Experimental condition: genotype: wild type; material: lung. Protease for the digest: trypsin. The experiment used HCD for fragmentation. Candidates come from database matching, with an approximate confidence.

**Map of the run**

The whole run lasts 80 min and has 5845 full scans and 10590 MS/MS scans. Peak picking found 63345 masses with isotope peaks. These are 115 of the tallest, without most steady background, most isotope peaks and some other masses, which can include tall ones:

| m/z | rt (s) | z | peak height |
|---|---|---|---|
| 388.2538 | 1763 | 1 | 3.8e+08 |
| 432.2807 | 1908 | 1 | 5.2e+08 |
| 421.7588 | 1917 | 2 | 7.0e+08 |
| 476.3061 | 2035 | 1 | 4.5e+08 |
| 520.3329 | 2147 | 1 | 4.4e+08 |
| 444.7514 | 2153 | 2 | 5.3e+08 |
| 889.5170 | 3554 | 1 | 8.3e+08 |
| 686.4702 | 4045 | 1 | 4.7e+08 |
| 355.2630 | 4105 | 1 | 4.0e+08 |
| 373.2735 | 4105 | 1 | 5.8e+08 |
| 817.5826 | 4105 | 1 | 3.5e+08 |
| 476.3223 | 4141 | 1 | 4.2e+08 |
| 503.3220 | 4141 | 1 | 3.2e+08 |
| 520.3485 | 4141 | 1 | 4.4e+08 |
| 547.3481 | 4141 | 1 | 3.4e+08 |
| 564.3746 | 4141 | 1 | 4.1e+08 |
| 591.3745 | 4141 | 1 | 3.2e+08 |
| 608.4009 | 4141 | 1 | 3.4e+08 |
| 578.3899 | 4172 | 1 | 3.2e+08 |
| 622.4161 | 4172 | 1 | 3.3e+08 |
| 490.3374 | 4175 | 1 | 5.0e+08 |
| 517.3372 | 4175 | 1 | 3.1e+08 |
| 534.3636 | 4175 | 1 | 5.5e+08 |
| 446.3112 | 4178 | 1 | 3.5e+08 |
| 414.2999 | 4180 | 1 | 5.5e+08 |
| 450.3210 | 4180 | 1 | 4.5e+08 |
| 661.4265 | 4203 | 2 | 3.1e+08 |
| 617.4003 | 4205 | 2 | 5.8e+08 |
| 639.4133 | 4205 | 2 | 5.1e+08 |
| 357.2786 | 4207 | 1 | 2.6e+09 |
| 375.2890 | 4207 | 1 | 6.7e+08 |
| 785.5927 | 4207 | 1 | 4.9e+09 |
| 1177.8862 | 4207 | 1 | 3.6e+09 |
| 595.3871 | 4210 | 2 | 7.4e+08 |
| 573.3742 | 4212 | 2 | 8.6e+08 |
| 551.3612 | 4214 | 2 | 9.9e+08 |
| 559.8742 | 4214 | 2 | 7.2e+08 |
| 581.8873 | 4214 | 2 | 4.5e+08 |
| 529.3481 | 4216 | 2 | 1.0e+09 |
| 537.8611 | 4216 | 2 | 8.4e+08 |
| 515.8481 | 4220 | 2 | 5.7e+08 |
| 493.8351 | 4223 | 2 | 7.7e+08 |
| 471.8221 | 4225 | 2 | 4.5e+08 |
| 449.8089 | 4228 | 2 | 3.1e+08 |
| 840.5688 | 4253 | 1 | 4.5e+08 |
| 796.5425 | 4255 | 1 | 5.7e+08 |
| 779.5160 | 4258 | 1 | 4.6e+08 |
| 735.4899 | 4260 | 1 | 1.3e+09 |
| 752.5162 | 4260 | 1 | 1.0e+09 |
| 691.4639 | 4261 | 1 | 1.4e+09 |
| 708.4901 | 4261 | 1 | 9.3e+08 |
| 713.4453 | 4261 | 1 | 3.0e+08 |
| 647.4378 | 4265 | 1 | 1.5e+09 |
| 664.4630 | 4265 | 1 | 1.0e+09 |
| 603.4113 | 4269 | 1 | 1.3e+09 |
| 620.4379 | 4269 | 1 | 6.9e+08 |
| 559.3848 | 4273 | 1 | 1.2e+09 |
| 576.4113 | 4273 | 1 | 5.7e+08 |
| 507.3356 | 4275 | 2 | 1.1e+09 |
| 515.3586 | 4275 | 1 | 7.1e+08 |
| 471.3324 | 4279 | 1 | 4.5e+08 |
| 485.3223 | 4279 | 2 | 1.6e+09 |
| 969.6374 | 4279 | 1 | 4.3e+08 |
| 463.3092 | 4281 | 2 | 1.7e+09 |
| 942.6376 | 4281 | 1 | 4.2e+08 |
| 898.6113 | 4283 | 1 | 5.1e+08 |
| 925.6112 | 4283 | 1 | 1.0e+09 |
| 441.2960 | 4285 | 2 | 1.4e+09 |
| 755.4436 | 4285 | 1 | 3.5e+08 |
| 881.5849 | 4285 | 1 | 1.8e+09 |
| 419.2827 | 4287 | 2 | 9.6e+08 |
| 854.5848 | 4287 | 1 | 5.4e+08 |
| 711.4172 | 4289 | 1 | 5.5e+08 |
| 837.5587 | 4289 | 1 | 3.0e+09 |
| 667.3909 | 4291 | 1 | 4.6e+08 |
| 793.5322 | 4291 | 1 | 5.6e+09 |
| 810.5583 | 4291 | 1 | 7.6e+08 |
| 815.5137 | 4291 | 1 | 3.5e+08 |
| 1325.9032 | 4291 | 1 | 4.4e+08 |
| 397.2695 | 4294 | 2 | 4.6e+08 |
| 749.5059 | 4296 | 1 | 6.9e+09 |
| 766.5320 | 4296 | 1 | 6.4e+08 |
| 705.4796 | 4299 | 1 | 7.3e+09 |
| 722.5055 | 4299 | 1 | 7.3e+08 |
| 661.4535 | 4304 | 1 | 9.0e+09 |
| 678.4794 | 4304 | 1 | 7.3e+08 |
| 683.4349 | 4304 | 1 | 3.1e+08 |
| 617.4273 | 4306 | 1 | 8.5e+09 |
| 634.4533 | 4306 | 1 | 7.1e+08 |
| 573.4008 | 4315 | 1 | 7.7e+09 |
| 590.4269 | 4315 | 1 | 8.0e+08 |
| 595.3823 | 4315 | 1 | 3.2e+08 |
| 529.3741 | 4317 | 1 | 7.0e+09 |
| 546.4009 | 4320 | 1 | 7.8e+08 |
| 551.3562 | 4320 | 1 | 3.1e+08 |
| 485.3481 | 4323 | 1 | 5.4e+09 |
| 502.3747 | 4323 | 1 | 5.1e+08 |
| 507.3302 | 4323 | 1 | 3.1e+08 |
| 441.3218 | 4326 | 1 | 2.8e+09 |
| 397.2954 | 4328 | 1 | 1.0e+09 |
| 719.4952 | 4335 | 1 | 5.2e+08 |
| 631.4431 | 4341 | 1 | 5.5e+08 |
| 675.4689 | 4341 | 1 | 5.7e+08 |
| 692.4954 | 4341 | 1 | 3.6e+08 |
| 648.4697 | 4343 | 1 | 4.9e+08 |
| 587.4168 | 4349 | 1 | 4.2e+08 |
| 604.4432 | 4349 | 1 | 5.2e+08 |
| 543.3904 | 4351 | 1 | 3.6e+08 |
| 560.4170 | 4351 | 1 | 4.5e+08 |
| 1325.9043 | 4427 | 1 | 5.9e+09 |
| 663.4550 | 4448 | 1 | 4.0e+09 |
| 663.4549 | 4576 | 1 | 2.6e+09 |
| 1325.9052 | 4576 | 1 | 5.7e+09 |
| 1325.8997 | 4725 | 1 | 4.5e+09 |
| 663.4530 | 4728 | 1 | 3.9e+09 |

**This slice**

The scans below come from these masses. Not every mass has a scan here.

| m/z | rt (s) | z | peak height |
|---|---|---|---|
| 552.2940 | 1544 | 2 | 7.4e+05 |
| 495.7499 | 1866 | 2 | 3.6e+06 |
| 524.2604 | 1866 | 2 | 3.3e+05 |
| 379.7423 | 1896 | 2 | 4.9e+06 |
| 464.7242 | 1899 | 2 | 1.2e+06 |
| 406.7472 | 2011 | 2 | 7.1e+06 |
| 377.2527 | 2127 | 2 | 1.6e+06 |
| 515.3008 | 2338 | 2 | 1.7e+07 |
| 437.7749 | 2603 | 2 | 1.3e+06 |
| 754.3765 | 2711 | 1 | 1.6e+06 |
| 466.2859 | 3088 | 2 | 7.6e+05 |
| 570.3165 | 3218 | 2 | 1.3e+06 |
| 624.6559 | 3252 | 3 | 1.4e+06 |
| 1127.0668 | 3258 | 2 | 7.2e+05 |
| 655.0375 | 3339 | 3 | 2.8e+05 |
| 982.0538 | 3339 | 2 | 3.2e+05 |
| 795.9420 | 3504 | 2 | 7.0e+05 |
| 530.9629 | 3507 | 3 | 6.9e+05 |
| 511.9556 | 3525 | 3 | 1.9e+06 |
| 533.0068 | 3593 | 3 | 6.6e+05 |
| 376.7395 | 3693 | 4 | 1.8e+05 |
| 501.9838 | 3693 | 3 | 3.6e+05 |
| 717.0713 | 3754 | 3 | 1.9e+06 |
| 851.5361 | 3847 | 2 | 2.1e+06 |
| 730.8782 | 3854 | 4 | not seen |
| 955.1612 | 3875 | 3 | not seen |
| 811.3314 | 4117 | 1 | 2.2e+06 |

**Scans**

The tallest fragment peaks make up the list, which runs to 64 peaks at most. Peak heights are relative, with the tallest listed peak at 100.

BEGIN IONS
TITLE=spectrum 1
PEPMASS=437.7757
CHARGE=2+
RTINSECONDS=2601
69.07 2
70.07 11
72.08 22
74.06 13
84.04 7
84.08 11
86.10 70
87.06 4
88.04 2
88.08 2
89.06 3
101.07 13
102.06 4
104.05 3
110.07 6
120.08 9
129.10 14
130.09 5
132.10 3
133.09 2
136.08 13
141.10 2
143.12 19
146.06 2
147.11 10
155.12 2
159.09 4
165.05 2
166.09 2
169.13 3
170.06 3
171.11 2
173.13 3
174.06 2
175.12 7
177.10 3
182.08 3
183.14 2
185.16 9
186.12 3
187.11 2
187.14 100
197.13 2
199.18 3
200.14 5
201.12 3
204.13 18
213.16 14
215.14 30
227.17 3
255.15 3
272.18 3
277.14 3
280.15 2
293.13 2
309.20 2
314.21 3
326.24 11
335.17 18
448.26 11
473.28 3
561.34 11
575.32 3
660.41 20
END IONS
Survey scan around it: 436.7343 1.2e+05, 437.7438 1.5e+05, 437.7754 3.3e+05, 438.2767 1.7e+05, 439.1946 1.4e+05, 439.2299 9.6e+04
Fragment annotation:
* 147.11 = y1+
* 204.13 = y2+
* 335.17 = y3+
* 448.26 = y4+
* 561.34 = y5+
* 660.41 = y6+
* 215.14 = b2+
* 314.21 = b3+
* 129.10 = y1-H2O+
* 130.09 = y1-NH3+
* 186.12 = y2-H2O+
* 187.11 = y2-NH3+
* 197.13 = b2-H2O+
* 74.06 = a1+
* 187.14 = a2+
* 185.16 = internal-LV-CO
* 199.18 = internal-LL-CO
* 213.16 = internal-LV
* 227.17 = internal-LL
* 326.24 = internal-LVL
* 72.08 = V immonium
* 84.08 = K-NH3 immonium
* 86.10 = L/I immonium
* 104.05 = M immonium
Possible sequences:
- TLVLLMGK	firm, 99%

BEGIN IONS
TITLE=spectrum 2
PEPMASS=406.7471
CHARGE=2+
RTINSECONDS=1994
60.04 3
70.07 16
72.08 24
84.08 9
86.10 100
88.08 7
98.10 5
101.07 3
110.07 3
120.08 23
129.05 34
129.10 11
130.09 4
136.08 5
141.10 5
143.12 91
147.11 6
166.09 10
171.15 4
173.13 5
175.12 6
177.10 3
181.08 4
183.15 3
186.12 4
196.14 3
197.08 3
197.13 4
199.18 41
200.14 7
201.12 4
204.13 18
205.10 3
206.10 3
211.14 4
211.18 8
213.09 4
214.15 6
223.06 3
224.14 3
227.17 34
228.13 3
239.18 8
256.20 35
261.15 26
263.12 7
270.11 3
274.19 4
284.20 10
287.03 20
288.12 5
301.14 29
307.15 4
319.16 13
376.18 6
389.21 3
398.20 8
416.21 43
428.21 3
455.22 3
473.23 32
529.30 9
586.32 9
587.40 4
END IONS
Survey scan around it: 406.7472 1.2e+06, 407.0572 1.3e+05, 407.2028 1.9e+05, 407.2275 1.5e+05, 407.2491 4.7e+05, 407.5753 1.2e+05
Fragment annotation:
* 147.11 = y1+
* 204.13 = y2+
* 319.16 = y3+
* 416.21 = y4+
* 529.30 = y5+
* 284.20 = b2+
* 129.10 = y1-H2O+
* 130.09 = y1-NH3+
* 186.12 = y2-H2O+
* 398.20 = y4-H2O+
* 143.12 = a1+
* 256.20 = a2+
* 183.15 = internal-IP-CO
* 199.18 = internal-LI-CO
* 211.14 = internal-IP
* 213.09 = internal-PD
* 227.17 = internal-LI
* 270.11 = internal-PDG
* 70.07 = P immonium
* 84.08 = K-NH3 immonium
* 86.10 = L/I immonium
Possible sequences:
- (+57.02)-LLIPDGK	fair, 75%

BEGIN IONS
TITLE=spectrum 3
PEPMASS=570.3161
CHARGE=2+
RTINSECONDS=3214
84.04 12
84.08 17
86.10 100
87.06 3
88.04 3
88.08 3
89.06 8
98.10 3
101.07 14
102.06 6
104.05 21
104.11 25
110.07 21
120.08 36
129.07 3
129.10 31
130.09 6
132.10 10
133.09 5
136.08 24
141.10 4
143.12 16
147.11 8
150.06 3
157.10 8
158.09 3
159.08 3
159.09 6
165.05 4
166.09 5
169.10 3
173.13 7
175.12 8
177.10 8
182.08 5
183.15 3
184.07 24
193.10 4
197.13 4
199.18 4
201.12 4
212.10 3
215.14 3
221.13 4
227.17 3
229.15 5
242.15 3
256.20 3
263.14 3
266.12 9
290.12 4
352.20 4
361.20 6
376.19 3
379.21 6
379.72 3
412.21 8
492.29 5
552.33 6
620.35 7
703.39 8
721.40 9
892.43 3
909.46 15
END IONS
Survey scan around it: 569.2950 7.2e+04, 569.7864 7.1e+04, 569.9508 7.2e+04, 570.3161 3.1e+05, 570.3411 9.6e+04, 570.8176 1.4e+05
Fragment annotation:
* 132.10 = y1+
* 266.12 = b2+
* 379.21 = b3+
* 492.29 = b4+
* 620.35 = b5+
* 721.40 = b6+
* 361.20 = b6++
* 909.46 = b8+
* 703.39 = b6-H2O+
* 352.20 = b6-H2O++
* 892.43 = b8-NH3+
* 290.12 = internal-TMG
* 84.04 = Q-NH3 immonium
* 86.10 = L/I immonium
* 101.07 = Q immonium
* 104.05 = M immonium
* 110.07 = H immonium
Possible sequences:
- HQILQTMGVL	firm, 99%

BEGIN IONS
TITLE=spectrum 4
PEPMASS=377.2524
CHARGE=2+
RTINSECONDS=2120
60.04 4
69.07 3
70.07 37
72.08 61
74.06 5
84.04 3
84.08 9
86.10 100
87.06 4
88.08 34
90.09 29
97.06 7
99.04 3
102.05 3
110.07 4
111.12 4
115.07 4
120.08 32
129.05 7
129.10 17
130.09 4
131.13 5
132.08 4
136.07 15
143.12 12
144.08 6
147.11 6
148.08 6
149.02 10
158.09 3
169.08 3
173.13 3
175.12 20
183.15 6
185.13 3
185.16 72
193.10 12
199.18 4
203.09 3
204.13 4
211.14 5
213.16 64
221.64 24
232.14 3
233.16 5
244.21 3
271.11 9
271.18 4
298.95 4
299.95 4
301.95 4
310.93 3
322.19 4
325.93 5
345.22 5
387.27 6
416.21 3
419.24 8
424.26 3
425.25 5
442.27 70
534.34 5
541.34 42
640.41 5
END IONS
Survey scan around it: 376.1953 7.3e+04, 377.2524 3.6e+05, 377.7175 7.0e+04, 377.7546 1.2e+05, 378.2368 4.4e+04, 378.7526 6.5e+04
Fragment annotation:
* 175.12 = y1+
* 232.14 = y2+
* 345.22 = y3+
* 442.27 = y4+
* 221.64 = y4++
* 541.34 = y5+
* 271.18 = y5++
* 640.41 = y6+
* 213.16 = b2+
* 158.09 = y1-NH3+
* 424.26 = y4-H2O+
* 425.25 = y4-NH3+
* 185.16 = a2+
* 183.15 = internal-PL-CO
* 211.14 = internal-PL
* 70.07 = P immonium
* 72.08 = V immonium
* 86.10 = L/I immonium
Possible sequences:
- LVVPLGR	firm, 99%

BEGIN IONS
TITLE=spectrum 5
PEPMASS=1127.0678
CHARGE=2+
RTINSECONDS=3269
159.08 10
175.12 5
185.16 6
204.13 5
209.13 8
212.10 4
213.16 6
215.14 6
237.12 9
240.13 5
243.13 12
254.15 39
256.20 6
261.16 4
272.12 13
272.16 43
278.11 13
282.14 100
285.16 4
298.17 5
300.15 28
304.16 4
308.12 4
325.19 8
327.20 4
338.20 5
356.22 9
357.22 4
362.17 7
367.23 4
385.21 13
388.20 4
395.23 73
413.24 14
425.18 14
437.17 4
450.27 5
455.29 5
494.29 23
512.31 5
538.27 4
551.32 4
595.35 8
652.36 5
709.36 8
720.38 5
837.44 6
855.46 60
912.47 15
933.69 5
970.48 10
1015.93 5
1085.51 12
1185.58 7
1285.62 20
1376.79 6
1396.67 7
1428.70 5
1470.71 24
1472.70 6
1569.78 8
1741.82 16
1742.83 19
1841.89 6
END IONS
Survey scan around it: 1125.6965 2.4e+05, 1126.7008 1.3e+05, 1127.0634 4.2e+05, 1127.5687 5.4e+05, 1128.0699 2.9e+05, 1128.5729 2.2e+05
Fragment annotation:
* 494.29 = y4+
* 595.35 = y5+
* 855.46 = y7+
* 970.48 = y8+
* 1085.51 = y9+
* 1285.62 = y11+
* 1470.71 = y13+
* 1569.78 = y14+
* 1741.82 = y16+
* 300.15 = b2+
* 413.24 = b3+
* 512.31 = b4+
* 837.44 = y7-H2O+
* 1396.67 = y12-NH3+
* 282.14 = b2-H2O+
* 395.23 = b3-H2O+
* 551.32 = b5-H2O+
* 1742.83 = b16-NH3+
* 159.08 = a1+
* 272.16 = a2+
* 185.16 = internal-LV-CO
* 213.16 = internal-LV
* 272.12 = internal-VGD
* 285.16 = internal-VGQ
* 362.17 = internal-PYT
* 385.21 = internal-LVGD
* 709.36 = internal-PYTTFV
Possible sequences:
- (+57.02)-EILVGDVGQTVDDPYTTFVK	tentative, 40%
- E(+57.02)ILVGDVGQTVDDPYTTFVK	speculative, 20%
Positional isomers that this scan does not fully resolve.

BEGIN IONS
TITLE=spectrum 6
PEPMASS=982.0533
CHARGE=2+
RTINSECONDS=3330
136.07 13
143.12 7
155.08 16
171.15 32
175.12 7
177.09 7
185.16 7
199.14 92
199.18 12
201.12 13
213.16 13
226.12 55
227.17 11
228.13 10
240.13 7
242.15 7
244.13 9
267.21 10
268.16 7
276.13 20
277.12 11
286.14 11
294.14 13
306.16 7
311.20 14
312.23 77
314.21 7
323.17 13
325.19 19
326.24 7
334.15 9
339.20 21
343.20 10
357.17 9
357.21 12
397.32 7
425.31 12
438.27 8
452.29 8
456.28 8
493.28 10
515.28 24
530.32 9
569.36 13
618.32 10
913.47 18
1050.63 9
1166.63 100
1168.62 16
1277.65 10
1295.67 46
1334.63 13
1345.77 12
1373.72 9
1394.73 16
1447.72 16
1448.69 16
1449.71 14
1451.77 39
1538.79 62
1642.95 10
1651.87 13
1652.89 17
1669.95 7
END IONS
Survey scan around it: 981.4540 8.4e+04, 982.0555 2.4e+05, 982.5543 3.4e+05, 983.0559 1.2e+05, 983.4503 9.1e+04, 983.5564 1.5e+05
Fragment annotation:
* 294.14 = y2+
* 618.32 = y5+
* 913.47 = y8+
* 1166.63 = y10+
* 1295.67 = y11+
* 1394.73 = y12+
* 1451.77 = y13+
* 1538.79 = y14+
* 1651.87 = y15+
* 199.14 = b2+
* 312.23 = b3+
* 425.31 = b4+
* 569.36 = b6+
* 1050.63 = b10+
* 1345.77 = b13+
* 1669.95 = b16+
* 276.13 = y2-H2O+
* 277.12 = y2-NH3+
* 1277.65 = y11-H2O+
* 171.15 = a2+
* 397.32 = a4+
* 185.16 = internal-VL-CO
* 199.18 = internal-LL-CO
* 201.12 = internal-LS
* 213.16 = internal-VL
* 226.12 = internal-PQ
* 227.17 = internal-LL
* 228.13 = internal-QV
* 244.13 = internal-SGV
* 286.14 = internal-GVE
* 314.21 = internal-LLS
* 325.19 = internal-PQV
* 326.24 = internal-VLL
* 357.21 = internal-LSGV
Possible sequences:
- VVLLSGVEPRPPTPQVQF	firm, 99%

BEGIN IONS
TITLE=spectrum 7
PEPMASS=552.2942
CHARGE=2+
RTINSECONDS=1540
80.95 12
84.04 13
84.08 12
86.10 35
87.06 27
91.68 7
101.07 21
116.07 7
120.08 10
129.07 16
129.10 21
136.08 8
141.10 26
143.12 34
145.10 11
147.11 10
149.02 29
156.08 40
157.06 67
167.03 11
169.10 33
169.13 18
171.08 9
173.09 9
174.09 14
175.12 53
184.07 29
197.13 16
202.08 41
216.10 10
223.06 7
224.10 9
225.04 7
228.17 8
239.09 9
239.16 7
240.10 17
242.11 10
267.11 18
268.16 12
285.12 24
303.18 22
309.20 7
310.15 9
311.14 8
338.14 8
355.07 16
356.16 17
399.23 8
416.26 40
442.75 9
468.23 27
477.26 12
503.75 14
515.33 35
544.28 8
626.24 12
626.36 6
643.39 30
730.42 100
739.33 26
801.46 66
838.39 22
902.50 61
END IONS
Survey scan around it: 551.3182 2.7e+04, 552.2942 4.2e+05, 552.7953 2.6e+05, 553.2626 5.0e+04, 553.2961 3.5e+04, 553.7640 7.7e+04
Fragment annotation:
* 175.12 = y1+
* 303.18 = y2+
* 416.26 = y3+
* 515.33 = y4+
* 643.39 = y5+
* 730.42 = y6+
* 801.46 = y7+
* 902.50 = y8+
* 202.08 = b2+
* 399.23 = y3-NH3+
* 626.36 = y5-NH3+
* 442.75 = y8-H2O++
* 184.07 = b2-H2O+
* 285.12 = b3-H2O+
* 356.16 = b4-H2O+
* 87.06 = a1+
* 174.09 = a2+
* 145.10 = internal-TA-CO
* 173.09 = internal-TA
* 216.10 = internal-SQ
* 84.04 = Q-NH3 immonium
* 86.10 = L/I immonium
* 101.07 = Q immonium
Possible sequences:
- (+57.02)-GSTASQVLQR	fair, 70%

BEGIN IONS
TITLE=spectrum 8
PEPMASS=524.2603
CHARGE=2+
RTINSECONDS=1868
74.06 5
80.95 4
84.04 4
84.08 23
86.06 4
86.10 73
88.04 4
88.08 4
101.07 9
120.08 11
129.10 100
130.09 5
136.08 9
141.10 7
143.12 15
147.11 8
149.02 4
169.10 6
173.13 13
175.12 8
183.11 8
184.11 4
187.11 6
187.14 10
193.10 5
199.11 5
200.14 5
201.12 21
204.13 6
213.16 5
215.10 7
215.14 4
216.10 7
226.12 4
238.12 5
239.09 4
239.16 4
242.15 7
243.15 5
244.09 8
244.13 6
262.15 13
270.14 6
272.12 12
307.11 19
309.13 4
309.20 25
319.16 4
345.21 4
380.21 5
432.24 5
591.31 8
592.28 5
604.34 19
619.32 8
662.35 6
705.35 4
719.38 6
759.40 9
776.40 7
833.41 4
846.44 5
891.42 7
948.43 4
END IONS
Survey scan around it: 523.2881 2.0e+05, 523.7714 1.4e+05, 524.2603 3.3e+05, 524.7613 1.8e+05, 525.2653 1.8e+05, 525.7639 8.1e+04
Fragment annotation:
* 147.11 = y1+
* 319.16 = y2+
* 432.24 = y3+
* 592.28 = y4+
* 705.35 = y5+
* 776.40 = y6+
* 833.41 = y7+
* 948.43 = y8+
* 215.10 = b2+
* 272.12 = b3+
* 129.10 = y1-H2O+
* 130.09 = y1-NH3+
* 187.11 = a2+
* 244.13 = a3+
* 242.15 = internal-GAL
* 244.09 = internal-DGA
* 84.08 = K-NH3 immonium
* 86.10 = L/I immonium
* 88.04 = D immonium
Possible sequences:
- VDGALC(+57.02)LD(+57.02)K	fair, 75%

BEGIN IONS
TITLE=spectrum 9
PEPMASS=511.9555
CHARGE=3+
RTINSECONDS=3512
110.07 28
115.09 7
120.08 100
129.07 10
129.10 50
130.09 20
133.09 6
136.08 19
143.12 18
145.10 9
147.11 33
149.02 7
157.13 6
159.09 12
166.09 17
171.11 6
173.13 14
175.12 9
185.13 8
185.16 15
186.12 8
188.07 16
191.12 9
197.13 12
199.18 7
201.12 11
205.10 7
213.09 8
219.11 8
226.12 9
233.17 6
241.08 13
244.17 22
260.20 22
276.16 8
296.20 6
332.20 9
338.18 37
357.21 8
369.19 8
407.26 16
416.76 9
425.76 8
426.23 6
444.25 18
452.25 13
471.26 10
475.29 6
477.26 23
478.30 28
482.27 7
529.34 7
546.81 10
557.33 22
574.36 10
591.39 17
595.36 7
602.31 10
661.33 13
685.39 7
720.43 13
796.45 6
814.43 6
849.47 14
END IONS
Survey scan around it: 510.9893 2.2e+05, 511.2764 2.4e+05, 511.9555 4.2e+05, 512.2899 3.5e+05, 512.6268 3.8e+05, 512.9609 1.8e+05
Fragment annotation:
* 147.11 = y1+
* 260.20 = y2+
* 407.26 = y3+
* 478.30 = y4+
* 591.39 = y5+
* 296.20 = y5++
* 720.43 = y6+
* 849.47 = y7+
* 357.21 = b3+
* 444.25 = b4+
* 557.33 = b5+
* 685.39 = b6+
* 814.43 = b7+
* 129.10 = y1-H2O+
* 130.09 = y1-NH3+
* 574.36 = y5-NH3+
* 529.34 = a5+
* 332.20 = internal-IAF
* 120.08 = F immonium
Possible sequences:
- KVESLQEEIAFLK	firm, 99%

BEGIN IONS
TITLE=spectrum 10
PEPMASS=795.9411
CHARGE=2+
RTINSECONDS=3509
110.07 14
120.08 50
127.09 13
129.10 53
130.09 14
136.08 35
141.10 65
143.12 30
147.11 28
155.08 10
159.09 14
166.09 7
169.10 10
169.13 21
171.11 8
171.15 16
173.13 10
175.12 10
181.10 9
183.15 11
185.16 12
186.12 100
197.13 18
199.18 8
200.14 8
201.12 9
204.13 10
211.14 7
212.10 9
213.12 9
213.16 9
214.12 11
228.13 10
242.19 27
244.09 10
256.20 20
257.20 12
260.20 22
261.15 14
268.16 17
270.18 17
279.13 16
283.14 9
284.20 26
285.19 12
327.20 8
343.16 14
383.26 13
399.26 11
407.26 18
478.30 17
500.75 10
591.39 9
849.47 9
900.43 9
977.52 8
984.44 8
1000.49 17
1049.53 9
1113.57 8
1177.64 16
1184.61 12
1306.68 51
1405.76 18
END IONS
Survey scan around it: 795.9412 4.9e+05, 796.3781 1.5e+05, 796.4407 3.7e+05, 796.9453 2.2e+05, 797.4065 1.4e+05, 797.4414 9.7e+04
Relative to scan 9, this peptide measures about 57.02 Da heavier. Recurring here: that scan's y1+, y2+, y3+, y4+, y5+ and y7+.
Fragment annotation:
* 147.11 = y1+
* 260.20 = y2+
* 407.26 = y3+
* 478.30 = y4+
* 591.39 = y5+
* 849.47 = y7+
* 977.52 = y8+
* 1177.64 = y10+
* 1306.68 = y11+
* 1405.76 = y12+
* 186.12 = b1+
* 285.19 = b2+
* 1000.49 = b8+
* 500.75 = b8++
* 1113.57 = b9+
* 1184.61 = b10+
* 129.10 = y1-H2O+
* 130.09 = y1-NH3+
* 242.19 = y2-H2O+
* 268.16 = b2-NH3+
* 257.20 = a2+
* 173.13 = internal-SL-CO
* 201.12 = internal-SL
* 120.08 = F immonium
Possible sequences:
- (+57.02)-KVESLQEEIAFLK	fair, 75%
- K(+57.02)VESLQEEIAFLK	speculative, 15%
Positional isomers that this scan does not fully resolve.

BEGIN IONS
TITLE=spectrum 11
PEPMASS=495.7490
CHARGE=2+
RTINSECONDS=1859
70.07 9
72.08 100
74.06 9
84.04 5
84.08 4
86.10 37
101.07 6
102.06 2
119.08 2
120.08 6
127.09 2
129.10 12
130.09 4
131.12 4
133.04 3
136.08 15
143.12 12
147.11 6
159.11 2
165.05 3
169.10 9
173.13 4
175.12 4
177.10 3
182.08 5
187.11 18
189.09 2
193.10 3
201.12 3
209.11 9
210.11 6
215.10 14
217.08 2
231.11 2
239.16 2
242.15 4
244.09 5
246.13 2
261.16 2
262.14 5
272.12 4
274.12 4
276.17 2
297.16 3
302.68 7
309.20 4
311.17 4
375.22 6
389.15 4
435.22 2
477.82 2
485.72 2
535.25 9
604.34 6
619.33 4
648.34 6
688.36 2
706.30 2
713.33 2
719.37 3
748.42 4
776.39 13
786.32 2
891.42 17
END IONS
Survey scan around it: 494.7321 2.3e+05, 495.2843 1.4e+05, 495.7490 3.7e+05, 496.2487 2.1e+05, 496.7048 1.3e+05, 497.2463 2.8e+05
Fragment annotation:
* 147.11 = y1+
* 262.14 = y2+
* 375.22 = y3+
* 535.25 = y4+
* 648.34 = y5+
* 719.37 = y6+
* 776.39 = y7+
* 891.42 = y8+
* 215.10 = b2+
* 272.12 = b3+
* 129.10 = y1-H2O+
* 130.09 = y1-NH3+
* 187.11 = a2+
* 242.15 = internal-GAL
* 244.09 = internal-DGA
* 246.13 = internal-LC(+57.02)-CO
* 274.12 = internal-LC(+57.02)
* 389.15 = internal-C(+57.02)LD
* 72.08 = V immonium
* 84.08 = K-NH3 immonium
* 86.10 = L/I immonium
* 133.04 = C(cam) immonium
Possible sequences:
- VDGALC(+57.02)LDK	firm, 99%

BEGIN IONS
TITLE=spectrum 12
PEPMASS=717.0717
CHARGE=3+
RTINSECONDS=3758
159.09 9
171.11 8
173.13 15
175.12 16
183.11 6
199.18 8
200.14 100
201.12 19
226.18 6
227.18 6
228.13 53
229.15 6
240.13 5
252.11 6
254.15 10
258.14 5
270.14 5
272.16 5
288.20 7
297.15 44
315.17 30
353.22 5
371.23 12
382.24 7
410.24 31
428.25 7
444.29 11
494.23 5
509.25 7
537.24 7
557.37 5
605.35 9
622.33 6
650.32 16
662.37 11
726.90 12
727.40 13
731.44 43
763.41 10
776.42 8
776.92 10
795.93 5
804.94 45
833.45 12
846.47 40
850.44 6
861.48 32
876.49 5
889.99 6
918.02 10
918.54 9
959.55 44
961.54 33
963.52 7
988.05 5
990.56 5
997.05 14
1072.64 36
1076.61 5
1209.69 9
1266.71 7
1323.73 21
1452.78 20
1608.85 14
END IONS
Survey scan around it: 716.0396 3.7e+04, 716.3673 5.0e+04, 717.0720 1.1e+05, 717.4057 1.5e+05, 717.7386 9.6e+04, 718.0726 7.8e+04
Fragment annotation:
* 175.12 = y1+
* 288.20 = y2+
* 444.29 = y4+
* 557.37 = y5+
* 731.44 = y7+
* 846.47 = y8+
* 959.55 = y9+
* 1072.64 = y10+
* 1209.69 = y11+
* 605.35 = y11++
* 1266.71 = y12+
* 1323.73 = y13+
* 662.37 = y13++
* 1452.78 = y14+
* 726.90 = y14++
* 776.42 = y15++
* 1608.85 = y16+
* 804.94 = y16++
* 861.48 = y17++
* 918.02 = y18++
* 961.54 = y19++
* 997.05 = y20++
* 228.13 = b2+
* 315.17 = b3+
* 428.25 = b4+
* 988.05 = b20++
* 795.93 = y16-H2O++
* 297.15 = b3-H2O+
* 410.24 = b4-H2O+
* 200.14 = a2+
* 171.11 = internal-IG
* 173.13 = internal-SL-CO
* 183.11 = internal-SL-H2O
* 199.18 = internal-LI-CO
* 201.12 = internal-SL
* 227.18 = internal-LI
* 240.13 = internal-SLG-H2O
* 252.11 = internal-GGH
* 254.15 = internal-ASL-H2O
* 258.14 = internal-SLG
* 272.16 = internal-ASL
* 371.23 = internal-SLIG
* 727.40 = y14++ iso1
* 776.92 = y15++ iso1
Possible sequences:
- (+57.02)-VASLIGVEGGHLIDSSLGVLR	fair, 75%

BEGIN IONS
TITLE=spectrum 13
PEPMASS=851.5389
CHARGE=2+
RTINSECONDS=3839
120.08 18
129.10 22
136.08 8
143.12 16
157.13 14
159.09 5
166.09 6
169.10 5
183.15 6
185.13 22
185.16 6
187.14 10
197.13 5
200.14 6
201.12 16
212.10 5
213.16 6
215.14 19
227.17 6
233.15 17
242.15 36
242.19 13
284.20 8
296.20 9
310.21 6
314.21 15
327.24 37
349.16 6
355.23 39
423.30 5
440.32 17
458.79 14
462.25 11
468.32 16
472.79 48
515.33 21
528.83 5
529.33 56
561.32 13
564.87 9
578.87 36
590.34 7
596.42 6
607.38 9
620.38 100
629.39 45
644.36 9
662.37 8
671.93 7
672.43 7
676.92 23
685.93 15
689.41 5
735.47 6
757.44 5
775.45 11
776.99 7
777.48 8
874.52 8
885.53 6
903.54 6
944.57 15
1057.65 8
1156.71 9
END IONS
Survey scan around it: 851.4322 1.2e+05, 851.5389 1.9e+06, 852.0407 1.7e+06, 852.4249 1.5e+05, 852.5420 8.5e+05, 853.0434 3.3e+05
Fragment annotation:
* 233.15 = y2+
* 185.13 = b2+
* 242.15 = b3+
* 355.23 = b4+
* 468.32 = b5+
* 596.42 = b6+
* 944.57 = b10+
* 472.79 = b10++
* 1057.65 = b11+
* 529.33 = b11++
* 1156.71 = b12+
* 578.87 = b12++
* 629.39 = b13++
* 685.93 = b14++
* 735.47 = b15++
* 215.14 = y2-H2O+
* 314.21 = y3-H2O+
* 620.38 = b13-H2O++
* 676.92 = b14-H2O++
* 776.99 = b16-H2O++
* 777.48 = b16-NH3++
* 157.13 = a2+
* 327.24 = a4+
* 440.32 = a5+
* 185.16 = internal-LV-CO
* 201.12 = internal-VT
* 212.10 = internal-PGG
* 213.16 = internal-LV
* 227.17 = internal-LL
* 242.19 = internal-LK
* 284.20 = internal-GLL
* 349.16 = internal-PGGH
* 462.25 = internal-PGGHL
* 561.32 = internal-PGGHLV
Possible sequences:
- LAGLLKPGGHLVTLVTL	firm, 99%

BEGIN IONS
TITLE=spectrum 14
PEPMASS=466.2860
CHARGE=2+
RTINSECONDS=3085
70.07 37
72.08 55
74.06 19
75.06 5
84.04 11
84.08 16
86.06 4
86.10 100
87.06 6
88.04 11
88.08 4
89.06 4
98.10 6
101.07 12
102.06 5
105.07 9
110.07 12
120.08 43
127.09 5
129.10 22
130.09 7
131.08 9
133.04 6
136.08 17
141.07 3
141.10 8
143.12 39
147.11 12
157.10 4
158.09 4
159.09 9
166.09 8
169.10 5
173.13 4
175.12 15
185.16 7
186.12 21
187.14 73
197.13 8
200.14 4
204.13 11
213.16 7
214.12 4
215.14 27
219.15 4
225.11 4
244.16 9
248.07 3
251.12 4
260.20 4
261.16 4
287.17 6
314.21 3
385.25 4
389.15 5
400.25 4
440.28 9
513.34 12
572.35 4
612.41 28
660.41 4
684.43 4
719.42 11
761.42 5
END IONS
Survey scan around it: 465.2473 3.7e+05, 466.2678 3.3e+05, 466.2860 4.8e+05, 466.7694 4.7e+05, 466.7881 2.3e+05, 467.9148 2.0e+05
Fragment annotation: no assignments
Possible sequences: unassigned

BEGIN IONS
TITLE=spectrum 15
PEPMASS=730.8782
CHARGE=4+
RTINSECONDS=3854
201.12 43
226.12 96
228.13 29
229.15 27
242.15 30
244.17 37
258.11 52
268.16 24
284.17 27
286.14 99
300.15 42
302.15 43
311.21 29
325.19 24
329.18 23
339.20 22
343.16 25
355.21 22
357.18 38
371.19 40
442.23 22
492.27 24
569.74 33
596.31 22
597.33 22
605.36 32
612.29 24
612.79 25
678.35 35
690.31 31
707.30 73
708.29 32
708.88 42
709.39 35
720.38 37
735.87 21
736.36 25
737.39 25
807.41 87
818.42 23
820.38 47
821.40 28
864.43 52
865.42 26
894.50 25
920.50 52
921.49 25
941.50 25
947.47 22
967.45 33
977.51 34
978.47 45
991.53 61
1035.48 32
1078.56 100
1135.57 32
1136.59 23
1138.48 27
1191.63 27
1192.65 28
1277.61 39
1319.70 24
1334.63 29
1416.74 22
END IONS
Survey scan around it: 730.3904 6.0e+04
Fragment annotation:
* 284.17 = y2+
* 355.21 = y3+
* 492.27 = y4+
* 605.36 = y5+
* 720.38 = y6+
* 807.41 = y7+
* 920.50 = y8+
* 991.53 = y9+
* 1078.56 = y10+
* 1191.63 = y11+
* 1319.70 = y13+
* 1416.74 = y14+
* 708.88 = y14++
* 286.14 = b3+
* 357.18 = b4+
* 865.42 = b18++
* 821.40 = b17-NH3++
* 329.18 = a4+
* 226.12 = internal-PGA
* 242.15 = internal-GAL
* 258.11 = internal-ADA
* 268.16 = internal-LPG
* 300.15 = internal-DAL
* 339.20 = internal-LPGA
* 371.19 = internal-ADAL
Possible sequences:
- VADALANAAGH(+57.02)LDDLPGALSALSDLHAHK	speculative, 25%

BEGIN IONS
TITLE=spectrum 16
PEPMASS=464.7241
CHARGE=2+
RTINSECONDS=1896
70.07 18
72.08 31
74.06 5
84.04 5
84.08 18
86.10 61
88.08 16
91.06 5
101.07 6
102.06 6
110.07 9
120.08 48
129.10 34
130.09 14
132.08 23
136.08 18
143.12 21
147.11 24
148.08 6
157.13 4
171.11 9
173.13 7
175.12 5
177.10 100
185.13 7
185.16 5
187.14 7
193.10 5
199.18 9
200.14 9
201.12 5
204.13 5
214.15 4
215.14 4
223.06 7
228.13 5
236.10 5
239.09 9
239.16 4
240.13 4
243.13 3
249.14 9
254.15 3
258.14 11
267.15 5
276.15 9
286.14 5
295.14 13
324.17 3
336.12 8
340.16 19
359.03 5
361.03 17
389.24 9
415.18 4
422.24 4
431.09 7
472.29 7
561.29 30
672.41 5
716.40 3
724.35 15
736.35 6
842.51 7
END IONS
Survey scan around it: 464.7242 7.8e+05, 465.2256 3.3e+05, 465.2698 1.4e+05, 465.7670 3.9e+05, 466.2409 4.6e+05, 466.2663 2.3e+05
Fragment annotation:
* 147.11 = y1+
* 276.15 = y2+
* 389.24 = y3+
* 561.29 = y5+
* 724.35 = y6+
* 129.10 = y1-H2O+
* 130.09 = y1-NH3+
* 258.14 = y2-H2O+
* 177.10 = a1+
* 340.16 = a2+
* 215.14 = internal-LE-CO
* 243.13 = internal-LE
* 286.14 = internal-GDL
* 336.12 = internal-YGD
* 415.18 = internal-GDLE
* 84.04 = E-H2O immonium
* 84.08 = K-NH3 immonium
* 86.10 = L/I immonium
* 102.06 = E immonium
* 120.08 = F immonium
* 136.08 = Y immonium
Possible sequences:
- (+57.02)-FYGDLEK	fair, 65%

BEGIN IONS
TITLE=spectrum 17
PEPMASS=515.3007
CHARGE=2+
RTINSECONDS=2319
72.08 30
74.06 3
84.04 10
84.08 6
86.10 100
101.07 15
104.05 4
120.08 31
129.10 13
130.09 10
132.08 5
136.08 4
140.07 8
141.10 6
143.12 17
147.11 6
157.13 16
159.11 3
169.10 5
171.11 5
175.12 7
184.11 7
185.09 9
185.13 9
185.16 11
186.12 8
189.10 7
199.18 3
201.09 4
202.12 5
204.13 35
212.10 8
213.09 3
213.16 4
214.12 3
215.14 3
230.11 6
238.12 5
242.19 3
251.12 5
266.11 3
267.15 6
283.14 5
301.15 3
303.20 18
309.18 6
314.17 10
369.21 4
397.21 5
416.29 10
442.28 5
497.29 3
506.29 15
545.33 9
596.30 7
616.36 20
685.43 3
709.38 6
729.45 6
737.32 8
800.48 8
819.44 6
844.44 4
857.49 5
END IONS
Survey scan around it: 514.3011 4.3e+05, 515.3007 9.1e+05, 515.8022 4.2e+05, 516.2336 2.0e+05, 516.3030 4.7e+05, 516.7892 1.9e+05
Fragment annotation: no assignments
Possible sequences: unknown

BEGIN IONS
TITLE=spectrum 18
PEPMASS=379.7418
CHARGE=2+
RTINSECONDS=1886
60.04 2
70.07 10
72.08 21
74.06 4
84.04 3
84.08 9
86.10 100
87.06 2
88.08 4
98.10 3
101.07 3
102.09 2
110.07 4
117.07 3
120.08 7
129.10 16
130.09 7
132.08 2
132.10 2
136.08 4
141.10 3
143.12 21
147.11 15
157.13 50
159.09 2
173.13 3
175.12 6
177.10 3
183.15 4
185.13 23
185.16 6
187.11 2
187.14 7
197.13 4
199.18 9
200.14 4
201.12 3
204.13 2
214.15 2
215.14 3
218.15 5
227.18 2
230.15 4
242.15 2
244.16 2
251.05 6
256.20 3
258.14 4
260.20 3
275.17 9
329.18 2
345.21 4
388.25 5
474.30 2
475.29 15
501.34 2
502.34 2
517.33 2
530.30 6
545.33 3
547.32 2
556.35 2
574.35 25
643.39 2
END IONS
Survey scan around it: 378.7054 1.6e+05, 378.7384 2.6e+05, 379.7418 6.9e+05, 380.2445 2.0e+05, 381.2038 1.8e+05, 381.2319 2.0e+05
Fragment annotation:
* 147.11 = y1+
* 218.15 = y2+
* 275.17 = y3+
* 388.25 = y4+
* 475.29 = y5+
* 574.35 = y6+
* 185.13 = b2+
* 129.10 = y1-H2O+
* 130.09 = y1-NH3+
* 200.14 = y2-H2O+
* 201.12 = y2-NH3+
* 258.14 = y3-NH3+
* 556.35 = y6-H2O+
* 157.13 = a2+
* 256.20 = a3+
* 187.11 = internal-VS
* 242.15 = internal-LGA
* 329.18 = internal-SLGA
* 60.04 = S immonium
* 72.08 = V immonium
* 84.08 = K-NH3 immonium
* 86.10 = L/I immonium
Possible sequences:
- ALVSLGAK	good, 90%
- AIVSLGAK	speculative, 10%
These differ only by I and L, which have the same mass.

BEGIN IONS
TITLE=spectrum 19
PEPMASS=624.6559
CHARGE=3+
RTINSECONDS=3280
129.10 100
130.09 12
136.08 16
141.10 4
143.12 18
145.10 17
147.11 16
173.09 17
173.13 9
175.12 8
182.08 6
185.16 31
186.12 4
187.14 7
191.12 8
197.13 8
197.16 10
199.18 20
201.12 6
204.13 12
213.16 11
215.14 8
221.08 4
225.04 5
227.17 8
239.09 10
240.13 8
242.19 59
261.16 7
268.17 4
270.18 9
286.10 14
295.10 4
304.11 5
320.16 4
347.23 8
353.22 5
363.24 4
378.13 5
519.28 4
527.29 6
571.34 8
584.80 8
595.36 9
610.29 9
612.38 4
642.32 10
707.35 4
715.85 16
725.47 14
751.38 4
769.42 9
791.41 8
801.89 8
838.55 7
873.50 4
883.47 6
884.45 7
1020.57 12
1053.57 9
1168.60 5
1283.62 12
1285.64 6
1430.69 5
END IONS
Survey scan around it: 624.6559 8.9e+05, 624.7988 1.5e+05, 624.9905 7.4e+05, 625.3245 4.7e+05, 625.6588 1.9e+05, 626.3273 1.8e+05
Fragment annotation:
* 147.11 = y1+
* 347.23 = y3+
* 1283.62 = y11+
* 642.32 = y11++
* 1430.69 = y12+
* 715.85 = y12++
* 801.89 = y14++
* 270.18 = b2+
* 130.09 = y1-NH3+
* 353.22 = b3-H2O+
* 129.10 = a1+
* 242.19 = a2+
* 320.16 = internal-TAF
Possible sequences:
- (+57.02)-VITAFNDDLNHLDSLK	speculative, 35%

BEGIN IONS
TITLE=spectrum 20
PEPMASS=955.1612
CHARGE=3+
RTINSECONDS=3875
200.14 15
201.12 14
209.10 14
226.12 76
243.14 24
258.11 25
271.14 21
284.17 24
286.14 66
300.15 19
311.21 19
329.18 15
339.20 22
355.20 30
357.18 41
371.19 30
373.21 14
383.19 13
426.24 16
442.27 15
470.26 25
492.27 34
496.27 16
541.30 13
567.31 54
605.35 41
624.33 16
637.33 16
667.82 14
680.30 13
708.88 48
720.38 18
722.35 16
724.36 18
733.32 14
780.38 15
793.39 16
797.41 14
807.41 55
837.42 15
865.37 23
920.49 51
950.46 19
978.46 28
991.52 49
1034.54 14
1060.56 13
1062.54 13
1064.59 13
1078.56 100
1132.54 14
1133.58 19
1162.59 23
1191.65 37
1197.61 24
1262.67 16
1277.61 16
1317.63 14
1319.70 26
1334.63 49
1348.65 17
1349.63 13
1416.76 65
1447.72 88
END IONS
Fragment annotation:
* 284.17 = y2+
* 355.20 = y3+
* 492.27 = y4+
* 605.35 = y5+
* 720.38 = y6+
* 807.41 = y7+
* 920.49 = y8+
* 991.52 = y9+
* 496.27 = y9++
* 1078.56 = y10+
* 1191.65 = y11+
* 1262.67 = y12+
* 1319.70 = y13+
* 1416.76 = y14+
* 708.88 = y14++
* 1197.61 = y24++
* 286.14 = b3+
* 357.18 = b4+
* 470.26 = b5+
* 541.30 = b6+
* 797.41 = b9+
* 1334.63 = b14+
* 667.82 = b14++
* 1447.72 = b15+
* 724.36 = b15++
* 1060.56 = y10-H2O+
* 637.33 = b7-H2O+
* 780.38 = b9-NH3+
* 329.18 = a4+
* 442.27 = a5+
* 201.12 = internal-LS
* 209.10 = internal-HA
* 226.12 = internal-PGA
* 258.11 = internal-ADA
* 300.15 = internal-DAL
* 339.20 = internal-LPGA
* 371.19 = internal-ADAL
* 383.19 = internal-DLPG
* 426.24 = internal-PGALS
Possible sequences:
- VADALANAAGHLDDLPGALSALSDLHAHK	firm, 99%

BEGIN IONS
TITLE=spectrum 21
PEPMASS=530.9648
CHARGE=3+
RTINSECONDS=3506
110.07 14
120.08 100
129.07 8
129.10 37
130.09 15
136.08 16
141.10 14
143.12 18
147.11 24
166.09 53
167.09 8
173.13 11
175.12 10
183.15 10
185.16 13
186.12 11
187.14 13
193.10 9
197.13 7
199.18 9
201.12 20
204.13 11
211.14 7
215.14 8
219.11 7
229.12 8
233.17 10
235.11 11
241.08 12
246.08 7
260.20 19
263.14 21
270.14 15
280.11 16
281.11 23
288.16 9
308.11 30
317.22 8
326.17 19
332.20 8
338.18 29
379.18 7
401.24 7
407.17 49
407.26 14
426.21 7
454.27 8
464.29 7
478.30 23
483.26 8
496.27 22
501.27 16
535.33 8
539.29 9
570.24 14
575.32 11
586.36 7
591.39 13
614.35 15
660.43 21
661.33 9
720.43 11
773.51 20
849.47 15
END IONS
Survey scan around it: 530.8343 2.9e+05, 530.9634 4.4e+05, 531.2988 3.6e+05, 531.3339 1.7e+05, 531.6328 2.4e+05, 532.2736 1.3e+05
Compared with scan 9, this peptide measures about 57.03 Da heavier. The peaks in common include scan 9's y1+, y2+, y3+, y4+, y5+, y6+ and y7+. Moved by the same mass: that scan's b4+ to 501.27, b5+ to 614.35.
Fragment annotation:
* 147.11 = y1+
* 260.20 = y2+
* 407.26 = y3+
* 204.13 = y3++
* 478.30 = y4+
* 591.39 = y5+
* 720.43 = y6+
* 849.47 = y7+
* 186.12 = b1+
* 501.27 = b4+
* 614.35 = b5+
* 129.10 = y1-H2O+
* 130.09 = y1-NH3+
* 483.26 = b4-H2O+
* 586.36 = a5+
* 332.20 = internal-IAF
* 120.08 = F immonium
Possible sequences:
- (+57.02)-KVESLQEEIAFLK	fair, 70%

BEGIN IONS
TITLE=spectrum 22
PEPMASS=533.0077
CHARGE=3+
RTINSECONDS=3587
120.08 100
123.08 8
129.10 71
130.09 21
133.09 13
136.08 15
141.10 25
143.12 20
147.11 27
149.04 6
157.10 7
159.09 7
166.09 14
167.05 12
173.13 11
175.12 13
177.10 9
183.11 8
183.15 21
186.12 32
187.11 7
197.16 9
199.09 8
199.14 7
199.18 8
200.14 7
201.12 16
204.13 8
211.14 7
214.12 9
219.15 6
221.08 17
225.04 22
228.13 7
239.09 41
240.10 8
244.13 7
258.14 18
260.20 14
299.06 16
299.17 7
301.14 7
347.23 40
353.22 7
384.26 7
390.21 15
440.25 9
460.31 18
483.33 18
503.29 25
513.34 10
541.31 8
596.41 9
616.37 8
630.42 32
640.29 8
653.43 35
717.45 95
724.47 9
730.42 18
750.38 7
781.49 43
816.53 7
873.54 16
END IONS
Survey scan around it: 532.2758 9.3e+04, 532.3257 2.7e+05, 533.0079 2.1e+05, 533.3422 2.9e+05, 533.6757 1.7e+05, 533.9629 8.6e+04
Fragment annotation:
* 147.11 = y1+
* 260.20 = y2+
* 347.23 = y3+
* 460.31 = y4+
* 630.42 = y6+
* 717.45 = y7+
* 816.53 = y8+
* 873.54 = y9+
* 186.12 = b1+
* 384.26 = b3+
* 483.33 = b4+
* 596.41 = b5+
* 653.43 = b6+
* 724.47 = b7+
* 781.49 = b8+
* 129.10 = y1-H2O+
* 130.09 = y1-NH3+
* 228.13 = internal-AGV
* 244.13 = internal-GVS
* 258.14 = internal-SGL
* 299.17 = internal-IGAG
Possible sequences:
- (+57.02)-KVVVIGAGVSGLISLK	fair, 80%
- K(+57.02)VVVIGAGVSGLISLK	speculative, 5%
Positional isomers that this scan does not fully resolve.

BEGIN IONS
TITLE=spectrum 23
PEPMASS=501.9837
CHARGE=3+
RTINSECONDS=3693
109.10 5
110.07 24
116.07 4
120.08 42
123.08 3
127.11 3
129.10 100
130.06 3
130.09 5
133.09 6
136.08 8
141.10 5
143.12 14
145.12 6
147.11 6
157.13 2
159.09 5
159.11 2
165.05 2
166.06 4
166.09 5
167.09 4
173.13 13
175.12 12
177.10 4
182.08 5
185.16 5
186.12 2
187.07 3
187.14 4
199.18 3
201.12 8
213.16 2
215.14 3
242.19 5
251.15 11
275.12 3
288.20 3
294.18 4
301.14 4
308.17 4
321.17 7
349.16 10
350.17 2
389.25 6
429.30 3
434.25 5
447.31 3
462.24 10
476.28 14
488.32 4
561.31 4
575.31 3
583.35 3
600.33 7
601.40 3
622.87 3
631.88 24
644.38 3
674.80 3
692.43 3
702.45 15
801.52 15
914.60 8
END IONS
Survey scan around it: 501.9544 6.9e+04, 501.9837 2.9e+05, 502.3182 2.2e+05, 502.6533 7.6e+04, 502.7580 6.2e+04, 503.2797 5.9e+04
Fragment annotation:
* 175.12 = y1+
* 288.20 = y2+
* 389.25 = y3+
* 488.32 = y4+
* 601.40 = y5+
* 702.45 = y6+
* 801.52 = y7+
* 914.60 = y8+
* 583.35 = y11++
* 631.88 = y12++
* 242.19 = b2+
* 186.12 = y3-H2O++
* 622.87 = y12-H2O++
* 308.17 = internal-GHL
* 349.16 = internal-PGGH
* 462.24 = internal-PGGHL
* 561.31 = internal-PGGHLV
* 110.07 = H immonium
Possible sequences:
- LKPGGHLVTLVTLR	firm, 99%

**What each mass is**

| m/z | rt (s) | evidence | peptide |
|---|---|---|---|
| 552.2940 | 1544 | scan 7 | (+57.02)-GSTASQVLQR (uncertain) |
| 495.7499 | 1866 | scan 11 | VDGALC(+57.02)LDK |
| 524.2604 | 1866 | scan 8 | VDGALC(+57.02)LD(+57.02)K (uncertain) |
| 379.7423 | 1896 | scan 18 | ALVSLGAK |
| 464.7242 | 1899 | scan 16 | (+57.02)-FYGDLEK (uncertain) |
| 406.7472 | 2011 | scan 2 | (+57.02)-LLIPDGK (uncertain) |
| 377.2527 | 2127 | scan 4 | LVVPLGR |
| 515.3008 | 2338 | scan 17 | unlabelled |
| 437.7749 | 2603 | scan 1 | TLVLLMGK |
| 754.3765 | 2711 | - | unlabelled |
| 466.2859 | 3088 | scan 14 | unlabelled |
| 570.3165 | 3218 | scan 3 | HQILQTMGVL |
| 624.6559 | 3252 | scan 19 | (+57.02)-VITAFNDDLNHLDSLK (only a guess) |
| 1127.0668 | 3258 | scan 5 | (+57.02)-EILVGDVGQTVDDPYTTFVK (only a guess) |
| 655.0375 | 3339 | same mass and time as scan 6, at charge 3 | VVLLSGVEPRPPTPQVQF |
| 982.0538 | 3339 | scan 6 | VVLLSGVEPRPPTPQVQF |
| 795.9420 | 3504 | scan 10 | (+57.02)-KVESLQEEIAFLK (site uncertain) |
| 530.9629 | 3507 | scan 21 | (+57.02)-KVESLQEEIAFLK (uncertain) |
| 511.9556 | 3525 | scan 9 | KVESLQEEIAFLK |
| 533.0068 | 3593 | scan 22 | (+57.02)-KVVVIGAGVSGLISLK (site uncertain) |
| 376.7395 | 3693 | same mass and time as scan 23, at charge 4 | LKPGGHLVTLVTLR |
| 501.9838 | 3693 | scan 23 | LKPGGHLVTLVTLR |
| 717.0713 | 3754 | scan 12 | (+57.02)-VASLIGVEGGHLIDSSLGVLR (uncertain) |
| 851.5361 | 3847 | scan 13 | LAGLLKPGGHLVTLVTL |
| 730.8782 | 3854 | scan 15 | VADALANAAGH(+57.02)LDDLPGALSALSDLHAHK (only a guess) |
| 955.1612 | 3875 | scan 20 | VADALANAAGHLDDLPGALSALSDLHAHK |
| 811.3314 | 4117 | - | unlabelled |